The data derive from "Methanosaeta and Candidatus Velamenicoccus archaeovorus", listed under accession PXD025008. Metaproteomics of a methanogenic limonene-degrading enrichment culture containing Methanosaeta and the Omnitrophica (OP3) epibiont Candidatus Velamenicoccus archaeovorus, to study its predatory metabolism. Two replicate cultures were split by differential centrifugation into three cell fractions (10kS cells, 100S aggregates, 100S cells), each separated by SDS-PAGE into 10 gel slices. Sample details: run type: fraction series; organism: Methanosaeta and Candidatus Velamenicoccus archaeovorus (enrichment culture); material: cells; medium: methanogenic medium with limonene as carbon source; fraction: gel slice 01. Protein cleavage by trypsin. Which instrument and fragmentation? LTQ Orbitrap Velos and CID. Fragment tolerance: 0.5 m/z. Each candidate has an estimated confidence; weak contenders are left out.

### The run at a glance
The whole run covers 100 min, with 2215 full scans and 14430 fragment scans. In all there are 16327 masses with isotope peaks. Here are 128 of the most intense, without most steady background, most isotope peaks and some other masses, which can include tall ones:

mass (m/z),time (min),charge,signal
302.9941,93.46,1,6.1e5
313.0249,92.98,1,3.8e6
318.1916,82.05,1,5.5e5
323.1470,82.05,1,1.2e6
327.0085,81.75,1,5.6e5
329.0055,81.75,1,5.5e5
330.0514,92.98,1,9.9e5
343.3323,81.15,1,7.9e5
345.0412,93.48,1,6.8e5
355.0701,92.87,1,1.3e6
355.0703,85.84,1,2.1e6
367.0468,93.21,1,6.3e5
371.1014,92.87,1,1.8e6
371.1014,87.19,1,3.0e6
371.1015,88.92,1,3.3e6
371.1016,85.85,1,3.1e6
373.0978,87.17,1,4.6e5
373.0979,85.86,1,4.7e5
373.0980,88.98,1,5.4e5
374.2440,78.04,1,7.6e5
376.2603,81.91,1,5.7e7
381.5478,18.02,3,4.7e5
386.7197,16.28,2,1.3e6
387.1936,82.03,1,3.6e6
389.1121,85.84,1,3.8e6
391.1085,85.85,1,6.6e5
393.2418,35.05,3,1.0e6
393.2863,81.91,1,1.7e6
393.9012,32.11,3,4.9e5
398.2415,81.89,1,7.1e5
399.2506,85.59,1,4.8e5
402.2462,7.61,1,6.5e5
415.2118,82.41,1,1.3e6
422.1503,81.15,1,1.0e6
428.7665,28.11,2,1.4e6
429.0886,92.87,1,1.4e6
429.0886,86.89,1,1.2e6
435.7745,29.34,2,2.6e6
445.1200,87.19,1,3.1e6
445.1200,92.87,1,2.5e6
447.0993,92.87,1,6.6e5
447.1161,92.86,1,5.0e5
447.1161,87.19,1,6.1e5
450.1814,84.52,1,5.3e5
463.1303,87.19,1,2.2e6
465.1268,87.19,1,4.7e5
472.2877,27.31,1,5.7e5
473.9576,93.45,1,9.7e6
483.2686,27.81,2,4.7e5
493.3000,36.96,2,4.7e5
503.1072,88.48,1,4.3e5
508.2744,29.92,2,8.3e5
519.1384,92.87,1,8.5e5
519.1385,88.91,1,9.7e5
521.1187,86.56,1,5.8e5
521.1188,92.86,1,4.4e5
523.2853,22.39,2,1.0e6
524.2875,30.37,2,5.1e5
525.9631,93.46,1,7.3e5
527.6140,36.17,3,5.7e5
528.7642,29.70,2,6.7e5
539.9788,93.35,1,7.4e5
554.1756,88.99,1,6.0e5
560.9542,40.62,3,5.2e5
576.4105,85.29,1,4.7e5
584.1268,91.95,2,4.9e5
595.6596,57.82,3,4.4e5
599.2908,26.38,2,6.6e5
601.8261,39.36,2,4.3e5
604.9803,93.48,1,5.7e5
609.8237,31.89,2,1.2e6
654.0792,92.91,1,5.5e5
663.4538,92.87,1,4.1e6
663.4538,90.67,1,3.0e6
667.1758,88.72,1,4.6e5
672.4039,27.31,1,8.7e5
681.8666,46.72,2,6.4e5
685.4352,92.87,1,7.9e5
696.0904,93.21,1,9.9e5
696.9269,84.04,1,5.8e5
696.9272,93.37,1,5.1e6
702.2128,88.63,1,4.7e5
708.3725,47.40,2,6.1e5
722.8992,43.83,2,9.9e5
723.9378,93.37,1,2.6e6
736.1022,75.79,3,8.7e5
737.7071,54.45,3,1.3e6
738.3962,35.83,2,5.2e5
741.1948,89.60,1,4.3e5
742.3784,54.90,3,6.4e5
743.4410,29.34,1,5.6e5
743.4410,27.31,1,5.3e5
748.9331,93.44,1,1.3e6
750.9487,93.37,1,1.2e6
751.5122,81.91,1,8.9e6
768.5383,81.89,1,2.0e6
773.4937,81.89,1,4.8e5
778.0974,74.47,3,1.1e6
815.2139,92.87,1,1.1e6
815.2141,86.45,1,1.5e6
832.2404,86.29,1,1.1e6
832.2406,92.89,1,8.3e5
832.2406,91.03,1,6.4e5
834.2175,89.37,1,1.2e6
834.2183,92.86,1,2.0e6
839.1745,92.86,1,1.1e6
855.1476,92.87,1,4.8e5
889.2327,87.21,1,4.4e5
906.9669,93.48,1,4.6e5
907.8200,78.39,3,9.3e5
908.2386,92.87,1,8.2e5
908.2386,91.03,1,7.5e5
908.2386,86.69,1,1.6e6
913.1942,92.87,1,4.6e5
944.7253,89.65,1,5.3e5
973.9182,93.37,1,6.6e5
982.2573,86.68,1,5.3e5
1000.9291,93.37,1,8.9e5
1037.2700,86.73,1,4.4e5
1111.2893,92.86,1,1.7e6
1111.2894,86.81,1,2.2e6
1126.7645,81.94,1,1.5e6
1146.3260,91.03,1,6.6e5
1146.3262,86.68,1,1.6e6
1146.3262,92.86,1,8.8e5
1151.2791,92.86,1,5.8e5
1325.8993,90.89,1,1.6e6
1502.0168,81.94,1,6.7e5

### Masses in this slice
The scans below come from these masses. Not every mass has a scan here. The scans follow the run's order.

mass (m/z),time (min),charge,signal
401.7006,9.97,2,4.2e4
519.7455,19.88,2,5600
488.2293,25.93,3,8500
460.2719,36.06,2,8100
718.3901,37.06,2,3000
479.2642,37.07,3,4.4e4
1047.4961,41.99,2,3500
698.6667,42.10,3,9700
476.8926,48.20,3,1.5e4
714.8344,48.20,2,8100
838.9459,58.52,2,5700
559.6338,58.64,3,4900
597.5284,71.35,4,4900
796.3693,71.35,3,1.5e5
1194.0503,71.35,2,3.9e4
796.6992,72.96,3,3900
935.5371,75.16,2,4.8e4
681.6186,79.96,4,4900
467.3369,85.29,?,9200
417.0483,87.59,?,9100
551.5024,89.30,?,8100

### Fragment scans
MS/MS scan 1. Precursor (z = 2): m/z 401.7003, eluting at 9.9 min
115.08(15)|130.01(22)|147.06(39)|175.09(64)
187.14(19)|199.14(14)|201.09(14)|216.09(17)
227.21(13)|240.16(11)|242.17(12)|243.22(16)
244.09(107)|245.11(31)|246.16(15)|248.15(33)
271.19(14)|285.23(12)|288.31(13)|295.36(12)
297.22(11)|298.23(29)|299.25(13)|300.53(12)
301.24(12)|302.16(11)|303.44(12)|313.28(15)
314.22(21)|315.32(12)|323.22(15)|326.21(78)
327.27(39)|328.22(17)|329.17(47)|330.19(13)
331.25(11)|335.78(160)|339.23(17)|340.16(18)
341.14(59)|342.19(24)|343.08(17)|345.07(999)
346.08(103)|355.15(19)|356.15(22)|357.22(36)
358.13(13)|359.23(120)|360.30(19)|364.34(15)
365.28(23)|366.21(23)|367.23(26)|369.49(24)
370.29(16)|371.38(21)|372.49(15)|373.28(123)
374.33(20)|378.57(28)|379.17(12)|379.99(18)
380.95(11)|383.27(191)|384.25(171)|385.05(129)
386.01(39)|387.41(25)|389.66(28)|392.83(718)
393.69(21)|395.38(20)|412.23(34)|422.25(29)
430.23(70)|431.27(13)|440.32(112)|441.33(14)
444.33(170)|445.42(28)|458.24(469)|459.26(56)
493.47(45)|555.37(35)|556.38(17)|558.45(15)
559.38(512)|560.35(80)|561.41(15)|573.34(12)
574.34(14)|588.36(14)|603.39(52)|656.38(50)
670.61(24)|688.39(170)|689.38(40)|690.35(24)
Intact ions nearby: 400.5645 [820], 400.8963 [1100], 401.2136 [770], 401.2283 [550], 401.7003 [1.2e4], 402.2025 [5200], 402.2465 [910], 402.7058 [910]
ID: GGEDVPTK
Confidence: very strong
Fragment ions: 147.06: y1 +K, 248.15: y2 +T, 444.33: y4 +VP, 559.38: y5 +D, 688.39: y6 +E, 373.28: y7++ +G, 244.09: b3 +GGE, 359.23: b4 +D, 458.24: b5 +V, 555.37: b6 +P, 656.38: b7 +T, 335.78: y6-H2O++, 341.14: b4-H2O, 440.32: b5-H2O, 430.23: a5, 345.07: y3 or y6++, 392.83: precursor-H2O++, 360.30: b4 isotope, 441.33: b5-H2O isotope, 445.42: y4 isotope, 459.26: b5 isotope, 556.38: b6 isotope, 560.35: y5 isotope, 689.38: y6 isotope

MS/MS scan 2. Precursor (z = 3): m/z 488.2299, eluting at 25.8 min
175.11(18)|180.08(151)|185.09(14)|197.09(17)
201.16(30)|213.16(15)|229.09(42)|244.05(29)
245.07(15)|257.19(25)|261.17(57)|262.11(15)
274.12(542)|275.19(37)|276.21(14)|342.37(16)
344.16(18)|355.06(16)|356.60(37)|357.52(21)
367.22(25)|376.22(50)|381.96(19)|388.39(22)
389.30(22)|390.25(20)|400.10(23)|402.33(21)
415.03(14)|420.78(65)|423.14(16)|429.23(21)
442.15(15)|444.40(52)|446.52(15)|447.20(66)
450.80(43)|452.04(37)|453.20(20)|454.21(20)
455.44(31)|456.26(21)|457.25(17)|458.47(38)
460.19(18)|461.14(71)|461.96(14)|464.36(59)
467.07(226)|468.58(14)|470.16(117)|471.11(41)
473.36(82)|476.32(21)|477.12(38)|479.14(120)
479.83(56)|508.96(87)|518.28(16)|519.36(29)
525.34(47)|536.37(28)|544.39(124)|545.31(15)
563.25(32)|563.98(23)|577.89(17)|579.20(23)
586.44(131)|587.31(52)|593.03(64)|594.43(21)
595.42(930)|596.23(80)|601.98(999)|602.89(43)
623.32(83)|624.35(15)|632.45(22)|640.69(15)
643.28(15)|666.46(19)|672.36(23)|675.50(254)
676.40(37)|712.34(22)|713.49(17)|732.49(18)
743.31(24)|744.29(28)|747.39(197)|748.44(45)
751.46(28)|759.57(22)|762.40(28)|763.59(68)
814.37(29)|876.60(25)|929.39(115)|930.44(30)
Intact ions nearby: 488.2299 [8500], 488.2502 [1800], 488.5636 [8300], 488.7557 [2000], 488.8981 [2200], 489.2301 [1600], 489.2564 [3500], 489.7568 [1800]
ID: LM[Oxidation]DAAGHQSFDVR
Confidence: very strong
Fragment ions: 274.12: y2 +VR, 536.37: y4 +FD, 623.32: y5 +S, 751.46: y6 +Q, 473.36: y8++ +GH, 508.96: y9++ +A, 544.39: y10++ +A, 601.98: y11++ +D, 675.50: y12++ +M[Oxidation], 261.17: b2 +LM[Oxidation], 447.20: b4 +DA, 712.34: b7 +AGH, 595.42: b11++, 429.23: b4-H2O, 586.44: b11-H2O++, 624.35: y5 isotope

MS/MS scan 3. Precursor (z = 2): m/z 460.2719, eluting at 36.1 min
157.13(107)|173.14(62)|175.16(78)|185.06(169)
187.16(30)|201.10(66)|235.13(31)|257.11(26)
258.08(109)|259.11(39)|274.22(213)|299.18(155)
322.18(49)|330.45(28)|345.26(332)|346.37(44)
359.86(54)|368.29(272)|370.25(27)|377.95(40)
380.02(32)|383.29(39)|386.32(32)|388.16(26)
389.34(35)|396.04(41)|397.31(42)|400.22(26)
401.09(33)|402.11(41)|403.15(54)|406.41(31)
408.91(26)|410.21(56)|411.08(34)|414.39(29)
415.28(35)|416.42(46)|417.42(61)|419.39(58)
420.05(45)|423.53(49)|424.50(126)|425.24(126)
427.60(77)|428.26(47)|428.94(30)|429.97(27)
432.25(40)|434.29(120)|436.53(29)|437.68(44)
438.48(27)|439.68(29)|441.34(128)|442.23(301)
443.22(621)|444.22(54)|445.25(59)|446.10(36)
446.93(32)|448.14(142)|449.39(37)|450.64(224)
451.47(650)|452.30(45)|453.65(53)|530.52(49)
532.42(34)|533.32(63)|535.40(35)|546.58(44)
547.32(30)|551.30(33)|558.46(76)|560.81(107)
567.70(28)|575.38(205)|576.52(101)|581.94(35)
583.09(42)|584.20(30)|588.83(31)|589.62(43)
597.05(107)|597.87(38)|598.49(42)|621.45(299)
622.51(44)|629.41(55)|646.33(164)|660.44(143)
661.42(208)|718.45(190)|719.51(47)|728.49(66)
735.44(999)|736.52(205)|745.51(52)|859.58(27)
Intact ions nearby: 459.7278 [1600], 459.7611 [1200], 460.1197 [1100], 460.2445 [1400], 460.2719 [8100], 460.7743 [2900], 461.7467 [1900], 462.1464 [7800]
ID: ALNYLAVR
Confidence: very strong
Fragment ions: 175.16: y1 +R, 274.22: y2 +V, 345.26: y3 +A, 621.45: y5 +YL, 735.44: y6 +N, 368.29: y6++, 425.24: y7++ +L, 185.06: b2 +AL, 299.18: b3 +N, 575.38: b5 +YL, 646.33: b6 +A, 745.51: b7 +V, 441.34: y4-NH3, 718.45: y6-NH3, 445.25: b4-NH3, 434.29: a4, 157.13: a2 or y1-H2O, 451.47: precursor-H2O++, 576.52: b5 isotope, 622.51: y5 isotope, 719.51: y6-NH3 isotope, 736.52: y6 isotope

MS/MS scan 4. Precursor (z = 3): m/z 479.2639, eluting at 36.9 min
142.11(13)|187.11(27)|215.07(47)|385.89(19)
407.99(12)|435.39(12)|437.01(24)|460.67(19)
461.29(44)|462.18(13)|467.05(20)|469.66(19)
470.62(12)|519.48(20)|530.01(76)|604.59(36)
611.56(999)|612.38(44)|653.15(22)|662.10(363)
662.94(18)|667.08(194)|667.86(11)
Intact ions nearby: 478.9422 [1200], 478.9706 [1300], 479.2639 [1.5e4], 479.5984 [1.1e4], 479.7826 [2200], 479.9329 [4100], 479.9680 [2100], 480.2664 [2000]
ID: ITYAQLEKEVNK
Confidence: strong
Fragment ions: 611.56: y10++, 662.10: y11++ +T, 215.07: b2 +IT, 187.11: a2

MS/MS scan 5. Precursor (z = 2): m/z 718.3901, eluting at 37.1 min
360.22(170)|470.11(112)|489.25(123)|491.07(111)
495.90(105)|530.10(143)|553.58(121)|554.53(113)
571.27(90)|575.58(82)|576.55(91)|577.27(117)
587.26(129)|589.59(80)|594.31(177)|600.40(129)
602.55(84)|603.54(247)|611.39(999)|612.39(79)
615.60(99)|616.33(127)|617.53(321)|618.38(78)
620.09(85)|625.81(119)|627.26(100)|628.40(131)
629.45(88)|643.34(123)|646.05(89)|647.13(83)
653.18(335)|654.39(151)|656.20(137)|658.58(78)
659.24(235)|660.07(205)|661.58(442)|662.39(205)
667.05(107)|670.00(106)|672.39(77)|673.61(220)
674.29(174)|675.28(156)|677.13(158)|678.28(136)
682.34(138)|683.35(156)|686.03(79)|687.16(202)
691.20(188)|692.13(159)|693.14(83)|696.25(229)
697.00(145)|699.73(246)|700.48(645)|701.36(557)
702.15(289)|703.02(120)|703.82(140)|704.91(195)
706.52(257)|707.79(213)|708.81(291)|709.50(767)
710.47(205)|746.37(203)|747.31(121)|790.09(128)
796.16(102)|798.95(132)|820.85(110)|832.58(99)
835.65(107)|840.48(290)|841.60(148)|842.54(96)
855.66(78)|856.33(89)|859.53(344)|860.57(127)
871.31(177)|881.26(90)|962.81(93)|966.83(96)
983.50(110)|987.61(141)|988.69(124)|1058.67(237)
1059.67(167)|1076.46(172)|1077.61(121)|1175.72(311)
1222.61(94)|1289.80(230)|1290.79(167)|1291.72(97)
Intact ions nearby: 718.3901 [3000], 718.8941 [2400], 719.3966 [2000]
ID: ITYAQLEKEVNK
Confidence: very strong
Fragment ions: 489.25: y4, 617.53: y5 +K, 859.53: y7 +LE, 987.61: y8 +Q, 1058.67: y9 +A, 611.39: y10++ +Y, 1175.72: b10, 1289.80: b11 +N, 600.40: y5-NH3, 672.39: b6-H2O, 360.22: b3-H2O or y3, 709.50: precursor-H2O++, 618.38: y5 isotope, 860.57: y7 isotope, 1059.67: y9 isotope, 1290.79: b11 isotope

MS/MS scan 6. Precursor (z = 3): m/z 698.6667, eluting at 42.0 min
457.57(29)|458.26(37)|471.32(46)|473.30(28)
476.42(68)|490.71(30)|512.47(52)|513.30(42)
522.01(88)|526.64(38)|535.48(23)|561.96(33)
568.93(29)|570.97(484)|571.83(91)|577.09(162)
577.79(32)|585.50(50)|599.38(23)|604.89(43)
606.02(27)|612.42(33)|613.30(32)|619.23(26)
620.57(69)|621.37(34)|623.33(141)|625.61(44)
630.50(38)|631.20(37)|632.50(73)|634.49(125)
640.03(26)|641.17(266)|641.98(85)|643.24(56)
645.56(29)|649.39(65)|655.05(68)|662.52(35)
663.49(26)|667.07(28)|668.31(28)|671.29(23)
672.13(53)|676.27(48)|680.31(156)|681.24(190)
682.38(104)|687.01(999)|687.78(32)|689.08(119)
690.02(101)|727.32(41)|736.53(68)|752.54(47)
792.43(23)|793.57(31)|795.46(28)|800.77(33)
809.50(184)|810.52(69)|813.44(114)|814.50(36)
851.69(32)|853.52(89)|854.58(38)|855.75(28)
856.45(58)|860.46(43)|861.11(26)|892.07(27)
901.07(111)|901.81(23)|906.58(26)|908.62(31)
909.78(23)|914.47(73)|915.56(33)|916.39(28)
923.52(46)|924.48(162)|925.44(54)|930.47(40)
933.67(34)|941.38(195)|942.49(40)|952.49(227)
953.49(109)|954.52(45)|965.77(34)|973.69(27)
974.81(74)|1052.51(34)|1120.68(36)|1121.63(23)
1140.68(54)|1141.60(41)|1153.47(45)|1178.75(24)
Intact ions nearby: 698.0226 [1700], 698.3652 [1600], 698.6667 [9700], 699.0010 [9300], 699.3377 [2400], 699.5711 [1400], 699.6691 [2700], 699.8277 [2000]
ID: IPSEGESIQTQDGEFTVEK
Confidence: very strong
Fragment ions: 623.33: y5, 809.50: y7 +GE, 924.48: y8 +D, 1052.51: y9 +Q, 641.17: y11++ +QT, 813.44: b8, 941.38: b9 +Q, 522.01: b10++ +T, 689.08: y12-H2O++, 795.46: b8-H2O, 634.49: b12-H2O++, 901.07: b17-H2O++, 577.09: b11-H2O++ or y10++, 810.52: y7 isotope, 814.50: b8 isotope, 925.44: y8 isotope

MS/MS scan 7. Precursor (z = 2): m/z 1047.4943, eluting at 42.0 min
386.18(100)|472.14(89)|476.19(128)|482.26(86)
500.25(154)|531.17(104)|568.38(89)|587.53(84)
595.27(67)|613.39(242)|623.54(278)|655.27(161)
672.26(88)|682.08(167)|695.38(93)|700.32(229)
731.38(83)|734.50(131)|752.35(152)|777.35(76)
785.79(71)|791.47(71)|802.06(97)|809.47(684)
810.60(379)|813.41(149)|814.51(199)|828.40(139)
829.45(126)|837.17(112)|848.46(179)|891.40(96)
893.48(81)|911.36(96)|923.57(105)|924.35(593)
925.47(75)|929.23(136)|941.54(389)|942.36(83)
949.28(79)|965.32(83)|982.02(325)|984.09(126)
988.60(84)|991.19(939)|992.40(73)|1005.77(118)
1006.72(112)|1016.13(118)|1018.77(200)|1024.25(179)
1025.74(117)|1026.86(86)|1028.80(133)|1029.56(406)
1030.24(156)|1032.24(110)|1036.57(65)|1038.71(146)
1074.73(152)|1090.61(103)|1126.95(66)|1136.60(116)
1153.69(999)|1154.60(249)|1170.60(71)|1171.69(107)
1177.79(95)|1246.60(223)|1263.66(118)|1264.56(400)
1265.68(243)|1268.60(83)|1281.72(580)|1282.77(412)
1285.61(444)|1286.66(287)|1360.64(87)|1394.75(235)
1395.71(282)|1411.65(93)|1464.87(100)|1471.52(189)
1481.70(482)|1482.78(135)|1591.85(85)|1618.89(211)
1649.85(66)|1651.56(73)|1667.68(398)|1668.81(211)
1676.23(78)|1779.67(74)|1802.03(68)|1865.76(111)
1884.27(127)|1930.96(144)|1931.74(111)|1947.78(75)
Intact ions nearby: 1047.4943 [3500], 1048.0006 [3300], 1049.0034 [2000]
Same neutral mass as scan 6, at another charge and at about the same time. The peaks in common include that scan's b8, b9, y5, y7 and y8.
ID: IPSEGESIQTQDGEFTVEK
Confidence: very strong
Fragment ions: 476.19: y4, 623.54: y5 +F, 752.35: y6 +E, 809.47: y7 +G, 924.35: y8 +D, 1153.69: y10 +TQ, 1281.72: y11 +Q, 1394.75: y12 +I, 1481.70: y13 +S, 1667.68: y15 +GE, 991.19: y18++ +PSE, 613.39: b6, 700.32: b7 +S, 813.41: b8 +I, 941.54: b9 +Q, 1170.60: b11 +TQ, 1285.61: b12 +D, 1618.89: b15 +GEF, 1947.78: b18 +TVE, 734.50: y6-H2O, 791.47: y7-H2O, 1136.60: y10-NH3, 1263.66: y11-H2O, 1649.85: y15-H2O, 1779.67: y16-NH3, 982.02: y18-H2O++, 595.27: b6-H2O, 923.57: b9-H2O, 1268.60: b12-NH3, 1802.03: b17-NH3, 1930.96: b18-NH3, 672.26: a7, 1038.71: precursor-H2O++, 810.60: y7 isotope, 925.47: y8 isotope, 942.36: b9 isotope, 1154.60: y10 isotope, 1282.77: y11 isotope, 1286.66: b12 isotope, 1482.78: y13 isotope, 1668.81: y15 isotope

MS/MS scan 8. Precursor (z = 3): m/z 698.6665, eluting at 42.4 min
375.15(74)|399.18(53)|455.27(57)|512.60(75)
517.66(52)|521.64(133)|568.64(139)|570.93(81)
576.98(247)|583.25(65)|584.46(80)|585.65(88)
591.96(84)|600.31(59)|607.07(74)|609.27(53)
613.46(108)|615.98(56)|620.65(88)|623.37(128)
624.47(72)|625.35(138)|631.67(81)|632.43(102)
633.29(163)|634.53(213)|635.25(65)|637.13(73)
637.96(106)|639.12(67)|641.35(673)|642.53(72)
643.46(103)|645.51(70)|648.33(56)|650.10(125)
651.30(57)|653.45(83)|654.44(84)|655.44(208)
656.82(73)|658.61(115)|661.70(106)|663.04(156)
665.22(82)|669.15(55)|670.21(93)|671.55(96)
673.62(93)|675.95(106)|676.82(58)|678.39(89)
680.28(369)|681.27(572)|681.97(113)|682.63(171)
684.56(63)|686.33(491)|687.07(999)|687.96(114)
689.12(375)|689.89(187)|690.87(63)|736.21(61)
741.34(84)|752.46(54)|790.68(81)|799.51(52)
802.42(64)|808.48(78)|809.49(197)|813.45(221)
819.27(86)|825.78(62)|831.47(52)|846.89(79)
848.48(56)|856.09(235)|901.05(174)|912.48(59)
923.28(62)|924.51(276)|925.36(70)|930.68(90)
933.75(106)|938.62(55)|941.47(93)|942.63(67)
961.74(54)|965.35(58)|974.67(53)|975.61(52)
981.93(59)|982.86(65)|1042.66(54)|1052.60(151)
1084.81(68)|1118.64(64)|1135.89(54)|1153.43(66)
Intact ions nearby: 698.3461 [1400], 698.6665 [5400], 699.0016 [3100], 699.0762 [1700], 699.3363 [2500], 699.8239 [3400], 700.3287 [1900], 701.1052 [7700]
The same precursor as scan 6 and at about the same time. Recurring here: that scan's b8, b9, y5, y7, y8, y9 and y11++.
ID: IPSEGESIQTQDGEFTVEK
Confidence: very strong
Fragment ions: 623.37: y5, 752.46: y6 +E, 809.49: y7 +G, 924.51: y8 +D, 1052.60: y9 +Q, 641.35: y11++ +QT, 741.34: y13++ +SI, 613.46: b6, 813.45: b8 +SI, 941.47: b9 +Q, 1042.66: b10 +T, 643.46: b12++ +QD, 689.12: y12-H2O++, 634.53: b12-H2O++, 663.04: b13-H2O++, 901.05: b17-H2O++, 925.36: y8 isotope

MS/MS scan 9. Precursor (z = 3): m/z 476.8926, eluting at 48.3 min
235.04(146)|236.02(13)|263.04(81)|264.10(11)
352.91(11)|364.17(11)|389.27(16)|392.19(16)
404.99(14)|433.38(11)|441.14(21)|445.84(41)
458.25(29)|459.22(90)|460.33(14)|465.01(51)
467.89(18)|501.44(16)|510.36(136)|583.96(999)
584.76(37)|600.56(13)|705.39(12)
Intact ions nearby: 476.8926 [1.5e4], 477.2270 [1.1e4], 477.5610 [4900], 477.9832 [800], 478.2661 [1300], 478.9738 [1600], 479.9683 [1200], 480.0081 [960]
ID: DFFEIEDKTER
Confidence: very strong
Fragment ions: 445.84: y7++, 510.36: y8++ +E, 583.96: y9++ +F, 263.04: b2 +DF, 235.04: a2

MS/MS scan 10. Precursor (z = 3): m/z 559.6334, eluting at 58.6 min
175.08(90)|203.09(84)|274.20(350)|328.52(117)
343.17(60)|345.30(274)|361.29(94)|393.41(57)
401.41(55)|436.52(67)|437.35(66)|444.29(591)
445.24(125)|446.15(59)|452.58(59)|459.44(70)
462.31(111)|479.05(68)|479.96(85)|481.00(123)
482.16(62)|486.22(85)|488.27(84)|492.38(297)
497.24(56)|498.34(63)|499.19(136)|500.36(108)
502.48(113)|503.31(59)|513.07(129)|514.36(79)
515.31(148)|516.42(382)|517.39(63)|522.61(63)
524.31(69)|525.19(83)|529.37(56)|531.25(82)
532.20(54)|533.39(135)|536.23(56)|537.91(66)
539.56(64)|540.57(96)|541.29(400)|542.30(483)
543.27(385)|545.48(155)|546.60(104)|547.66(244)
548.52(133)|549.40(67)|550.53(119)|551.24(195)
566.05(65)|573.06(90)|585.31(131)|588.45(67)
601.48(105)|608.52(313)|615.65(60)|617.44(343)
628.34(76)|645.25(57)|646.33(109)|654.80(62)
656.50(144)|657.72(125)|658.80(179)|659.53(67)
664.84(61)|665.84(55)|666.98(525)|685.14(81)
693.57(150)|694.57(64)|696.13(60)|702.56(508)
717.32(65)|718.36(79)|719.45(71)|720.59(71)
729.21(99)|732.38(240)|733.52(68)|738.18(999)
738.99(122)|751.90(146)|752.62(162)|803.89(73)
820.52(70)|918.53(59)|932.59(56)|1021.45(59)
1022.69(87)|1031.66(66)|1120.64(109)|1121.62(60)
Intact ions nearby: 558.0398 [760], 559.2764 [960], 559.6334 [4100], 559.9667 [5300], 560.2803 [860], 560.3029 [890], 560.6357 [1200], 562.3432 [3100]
ID: TTPADVGYSEVLVAVR
Confidence: very strong
Fragment ions: 175.08: y1 +R, 274.20: y2 +V, 345.30: y3 +A, 444.29: y4 +V, 656.50: y6 +VL, 738.18: y14++, 203.09: b2 +TT, 486.22: b5 +PAD, 585.31: b6 +V, 1021.45: b10, 1120.64: b11 +V, 617.44: b12++ +L, 666.98: b13++ +V, 702.56: b14++ +A, 751.90: b15++ +V, 502.48: b10-H2O++, 608.52: b12-H2O++, 693.57: b14-H2O++, 445.24: y4 isotope, 1121.62: b11 isotope

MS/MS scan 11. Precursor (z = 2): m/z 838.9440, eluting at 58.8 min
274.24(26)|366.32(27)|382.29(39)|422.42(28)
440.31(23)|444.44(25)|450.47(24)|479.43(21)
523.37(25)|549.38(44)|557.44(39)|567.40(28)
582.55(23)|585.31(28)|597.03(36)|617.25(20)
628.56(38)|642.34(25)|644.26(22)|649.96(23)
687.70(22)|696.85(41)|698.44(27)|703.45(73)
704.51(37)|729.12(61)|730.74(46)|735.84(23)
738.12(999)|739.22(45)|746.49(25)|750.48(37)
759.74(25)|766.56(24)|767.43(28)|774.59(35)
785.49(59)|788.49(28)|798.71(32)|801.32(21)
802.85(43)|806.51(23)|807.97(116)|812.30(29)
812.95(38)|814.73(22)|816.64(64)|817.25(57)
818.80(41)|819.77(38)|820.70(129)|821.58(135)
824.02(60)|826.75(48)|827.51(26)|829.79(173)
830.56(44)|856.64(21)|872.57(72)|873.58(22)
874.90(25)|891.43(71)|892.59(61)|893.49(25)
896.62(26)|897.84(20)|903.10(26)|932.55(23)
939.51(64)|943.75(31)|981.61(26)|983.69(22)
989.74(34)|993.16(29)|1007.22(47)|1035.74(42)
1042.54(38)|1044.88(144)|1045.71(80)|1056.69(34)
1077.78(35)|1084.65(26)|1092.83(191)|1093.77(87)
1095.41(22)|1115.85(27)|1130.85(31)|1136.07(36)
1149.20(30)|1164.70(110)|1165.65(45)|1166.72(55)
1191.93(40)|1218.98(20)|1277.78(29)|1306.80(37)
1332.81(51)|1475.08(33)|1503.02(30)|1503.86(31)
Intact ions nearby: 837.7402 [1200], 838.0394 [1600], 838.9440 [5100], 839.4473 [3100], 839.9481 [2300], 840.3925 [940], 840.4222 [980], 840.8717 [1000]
Same neutral mass as scan 10, in a different charge state and at about the same time. Shared peaks include scan 10's b6, y2, y4 and y14++.
ID: TTPADVGYSEVLVAVR
Confidence: very strong
Fragment ions: 274.24: y2 +VR, 444.44: y4 +VA, 785.49: y7 +EVL, 872.57: y8 +S, 1035.74: y9 +Y, 1092.83: y10 +G, 1191.93: y11 +V, 1306.80: y12 +D, 738.12: y14++ +PA, 585.31: b6, 642.34: b7 +G, 1332.81: b13, 1503.02: b15 +AV, 567.40: b6-H2O, 829.79: precursor-H2O++, 873.58: y8 isotope, 1093.77: y10 isotope, 1503.86: b15 isotope

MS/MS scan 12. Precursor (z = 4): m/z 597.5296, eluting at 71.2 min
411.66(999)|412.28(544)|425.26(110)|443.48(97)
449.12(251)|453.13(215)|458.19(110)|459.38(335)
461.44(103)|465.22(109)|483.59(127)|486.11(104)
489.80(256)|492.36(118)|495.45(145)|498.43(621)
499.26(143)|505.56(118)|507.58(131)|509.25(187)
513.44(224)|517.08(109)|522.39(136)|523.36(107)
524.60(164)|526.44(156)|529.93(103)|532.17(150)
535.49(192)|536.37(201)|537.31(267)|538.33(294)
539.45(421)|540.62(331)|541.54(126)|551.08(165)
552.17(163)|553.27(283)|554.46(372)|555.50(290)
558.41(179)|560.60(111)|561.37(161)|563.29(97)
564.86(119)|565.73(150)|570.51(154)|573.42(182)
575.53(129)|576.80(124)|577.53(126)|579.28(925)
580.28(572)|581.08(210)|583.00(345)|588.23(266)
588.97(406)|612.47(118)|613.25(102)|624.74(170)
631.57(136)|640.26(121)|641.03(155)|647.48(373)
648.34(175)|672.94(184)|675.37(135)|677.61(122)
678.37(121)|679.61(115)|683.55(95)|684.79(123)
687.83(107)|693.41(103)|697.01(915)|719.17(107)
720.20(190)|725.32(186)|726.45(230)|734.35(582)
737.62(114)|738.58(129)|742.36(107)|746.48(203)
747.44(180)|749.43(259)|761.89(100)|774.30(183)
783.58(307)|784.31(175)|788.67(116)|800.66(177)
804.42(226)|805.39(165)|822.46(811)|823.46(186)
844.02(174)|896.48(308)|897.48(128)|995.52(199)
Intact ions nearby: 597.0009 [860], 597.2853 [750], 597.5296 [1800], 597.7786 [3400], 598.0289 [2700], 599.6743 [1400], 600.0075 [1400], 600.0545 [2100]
ID: FAETDNAFVIDGWVPSDQYGR
Confidence: very strong
Fragment ions: 725.32: y6, 822.46: y7 +P, 583.00: y10++ +GWV, 697.01: y12++ +ID, 746.48: y13++ +V, 749.43: b7, 896.48: b8 +F, 995.52: b9 +V, 612.47: b11++ +ID, 783.58: b14++ +GWV, 823.46: y7 isotope, 897.48: b8 isotope

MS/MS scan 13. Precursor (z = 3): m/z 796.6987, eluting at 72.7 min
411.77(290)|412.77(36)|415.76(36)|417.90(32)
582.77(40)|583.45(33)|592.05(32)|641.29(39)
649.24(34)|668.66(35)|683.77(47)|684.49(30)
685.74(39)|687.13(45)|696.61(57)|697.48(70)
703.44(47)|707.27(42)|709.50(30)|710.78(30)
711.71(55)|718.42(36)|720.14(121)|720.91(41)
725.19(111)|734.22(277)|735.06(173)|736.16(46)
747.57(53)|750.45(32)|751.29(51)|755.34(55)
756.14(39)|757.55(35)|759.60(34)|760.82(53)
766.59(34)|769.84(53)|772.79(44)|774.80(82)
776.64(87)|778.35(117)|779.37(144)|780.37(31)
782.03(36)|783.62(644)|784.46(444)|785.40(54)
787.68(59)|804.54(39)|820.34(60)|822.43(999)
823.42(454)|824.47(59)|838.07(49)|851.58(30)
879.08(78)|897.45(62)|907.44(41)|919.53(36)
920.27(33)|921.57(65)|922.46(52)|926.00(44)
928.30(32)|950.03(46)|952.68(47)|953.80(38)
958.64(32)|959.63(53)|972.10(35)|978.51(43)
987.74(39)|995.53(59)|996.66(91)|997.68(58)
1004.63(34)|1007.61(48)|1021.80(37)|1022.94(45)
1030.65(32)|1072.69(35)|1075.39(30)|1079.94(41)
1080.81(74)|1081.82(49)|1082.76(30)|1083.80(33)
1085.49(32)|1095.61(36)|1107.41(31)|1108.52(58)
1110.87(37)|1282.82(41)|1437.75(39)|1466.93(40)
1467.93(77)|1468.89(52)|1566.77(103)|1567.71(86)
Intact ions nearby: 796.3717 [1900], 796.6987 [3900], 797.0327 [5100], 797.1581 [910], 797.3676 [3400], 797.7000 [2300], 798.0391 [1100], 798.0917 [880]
ID: FAETDN[Deamidated]AFVIDGWVPSDQYGR
Confidence: moderate
Fragment ions: 822.43: y7, 411.77: y7++, 921.57: y8 +V, 750.45: b7, 897.45: b8 +F, 996.66: b9 +V, 734.22: b13++, 1566.77: b14 +V, 783.62: b14++, 978.51: b9-H2O, 774.80: b14-H2O++, 725.19: y6 or b13-H2O++, 823.42: y7 isotope, 1567.71: b14 isotope

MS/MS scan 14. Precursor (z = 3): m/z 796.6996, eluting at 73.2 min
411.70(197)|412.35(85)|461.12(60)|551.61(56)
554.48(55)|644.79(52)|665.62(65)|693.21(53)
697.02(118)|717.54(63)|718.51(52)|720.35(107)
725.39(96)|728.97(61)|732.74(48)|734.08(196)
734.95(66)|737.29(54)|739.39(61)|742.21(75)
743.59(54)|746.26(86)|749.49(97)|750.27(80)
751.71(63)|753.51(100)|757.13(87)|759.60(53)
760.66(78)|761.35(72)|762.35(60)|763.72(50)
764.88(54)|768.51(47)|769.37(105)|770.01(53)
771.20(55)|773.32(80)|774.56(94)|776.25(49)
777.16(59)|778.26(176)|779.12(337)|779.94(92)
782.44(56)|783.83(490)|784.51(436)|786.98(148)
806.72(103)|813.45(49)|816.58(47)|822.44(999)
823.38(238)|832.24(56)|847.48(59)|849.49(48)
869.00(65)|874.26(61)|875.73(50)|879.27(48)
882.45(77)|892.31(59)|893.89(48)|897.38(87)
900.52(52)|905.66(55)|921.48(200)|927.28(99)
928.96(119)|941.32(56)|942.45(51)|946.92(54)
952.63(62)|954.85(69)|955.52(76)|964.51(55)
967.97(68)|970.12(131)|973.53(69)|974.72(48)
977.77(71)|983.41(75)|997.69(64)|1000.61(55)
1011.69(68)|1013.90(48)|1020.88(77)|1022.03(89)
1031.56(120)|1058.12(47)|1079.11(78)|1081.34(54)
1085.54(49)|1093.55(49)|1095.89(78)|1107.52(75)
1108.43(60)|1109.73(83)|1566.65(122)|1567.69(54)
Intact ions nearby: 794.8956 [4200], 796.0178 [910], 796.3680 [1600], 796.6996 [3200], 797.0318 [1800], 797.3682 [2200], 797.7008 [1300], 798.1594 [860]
Against scan 12, this peptide measures about 0.99 Da heavier. Shared peaks include scan 12's b14++, y6, y7, y12++ and y13++.
ID: FAETDN[Deamidated]AFVIDGWVPSDQYGR
Confidence: strong
Fragment ions: 725.39: y6, 822.44: y7 +P, 411.70: y7++, 921.48: y8 +V, 697.02: y12++, 746.26: y13++ +V, 1085.54: y19++, 897.38: b8, 1109.73: b10 +VI, 1566.65: b14, 783.83: b14++, 823.38: y7 isotope, 1567.69: b14 isotope

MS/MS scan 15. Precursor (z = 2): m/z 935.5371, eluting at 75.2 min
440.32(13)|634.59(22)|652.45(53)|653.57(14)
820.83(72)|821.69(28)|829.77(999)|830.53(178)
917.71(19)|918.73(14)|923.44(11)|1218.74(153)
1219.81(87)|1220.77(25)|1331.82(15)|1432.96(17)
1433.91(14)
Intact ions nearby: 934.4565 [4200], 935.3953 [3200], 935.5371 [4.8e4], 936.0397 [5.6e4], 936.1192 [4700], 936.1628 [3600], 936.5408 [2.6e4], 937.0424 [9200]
ID: IVPQTLPDLEYLLLSR
Confidence: strong
Fragment ions: 1218.74: y10, 829.77: y14++, 652.45: b6, 634.59: b6-H2O, 653.57: b6 isotope, 1219.81: y10 isotope

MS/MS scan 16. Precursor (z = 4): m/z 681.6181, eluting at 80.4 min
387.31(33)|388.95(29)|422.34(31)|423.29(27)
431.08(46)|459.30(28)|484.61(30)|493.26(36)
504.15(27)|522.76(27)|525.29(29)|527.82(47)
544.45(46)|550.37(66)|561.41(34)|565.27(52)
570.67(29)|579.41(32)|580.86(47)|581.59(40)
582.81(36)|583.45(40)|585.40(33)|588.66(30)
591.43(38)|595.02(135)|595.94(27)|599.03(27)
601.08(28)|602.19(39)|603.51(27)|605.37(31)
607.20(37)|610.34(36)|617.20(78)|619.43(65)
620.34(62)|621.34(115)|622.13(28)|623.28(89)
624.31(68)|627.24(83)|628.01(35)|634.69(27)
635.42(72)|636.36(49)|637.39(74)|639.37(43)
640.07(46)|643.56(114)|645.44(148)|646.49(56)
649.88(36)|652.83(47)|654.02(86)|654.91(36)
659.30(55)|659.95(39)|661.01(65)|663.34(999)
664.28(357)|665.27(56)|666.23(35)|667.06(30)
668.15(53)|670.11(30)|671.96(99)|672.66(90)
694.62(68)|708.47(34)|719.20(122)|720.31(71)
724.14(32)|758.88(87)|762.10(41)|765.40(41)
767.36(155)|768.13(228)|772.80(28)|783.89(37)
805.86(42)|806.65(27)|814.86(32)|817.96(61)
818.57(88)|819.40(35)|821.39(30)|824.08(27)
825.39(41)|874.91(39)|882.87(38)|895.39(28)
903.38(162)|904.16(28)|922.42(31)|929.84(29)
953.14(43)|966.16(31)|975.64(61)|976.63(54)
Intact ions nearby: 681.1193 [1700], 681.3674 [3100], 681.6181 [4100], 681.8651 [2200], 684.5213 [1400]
ID: no reliable match

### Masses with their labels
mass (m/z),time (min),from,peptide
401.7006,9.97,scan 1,GGEDVPTK
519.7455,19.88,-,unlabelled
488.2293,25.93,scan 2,LM[Oxidation]DAAGHQSFDVR
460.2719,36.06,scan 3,ALNYLAVR
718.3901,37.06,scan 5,ITYAQLEKEVNK
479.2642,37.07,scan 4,ITYAQLEKEVNK
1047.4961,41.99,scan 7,IPSEGESIQTQDGEFTVEK
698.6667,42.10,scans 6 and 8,IPSEGESIQTQDGEFTVEK
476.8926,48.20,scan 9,DFFEIEDKTER
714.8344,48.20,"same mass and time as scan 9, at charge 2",DFFEIEDKTER
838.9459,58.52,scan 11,TTPADVGYSEVLVAVR
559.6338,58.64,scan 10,TTPADVGYSEVLVAVR
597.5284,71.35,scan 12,FAETDNAFVIDGWVPSDQYGR
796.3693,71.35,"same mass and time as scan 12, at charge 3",FAETDNAFVIDGWVPSDQYGR
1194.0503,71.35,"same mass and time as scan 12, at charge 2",FAETDNAFVIDGWVPSDQYGR
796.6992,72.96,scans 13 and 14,FAETDN[Deamidated]AFVIDGWVPSDQYGR
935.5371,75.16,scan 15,IVPQTLPDLEYLLLSR
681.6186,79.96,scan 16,unlabelled
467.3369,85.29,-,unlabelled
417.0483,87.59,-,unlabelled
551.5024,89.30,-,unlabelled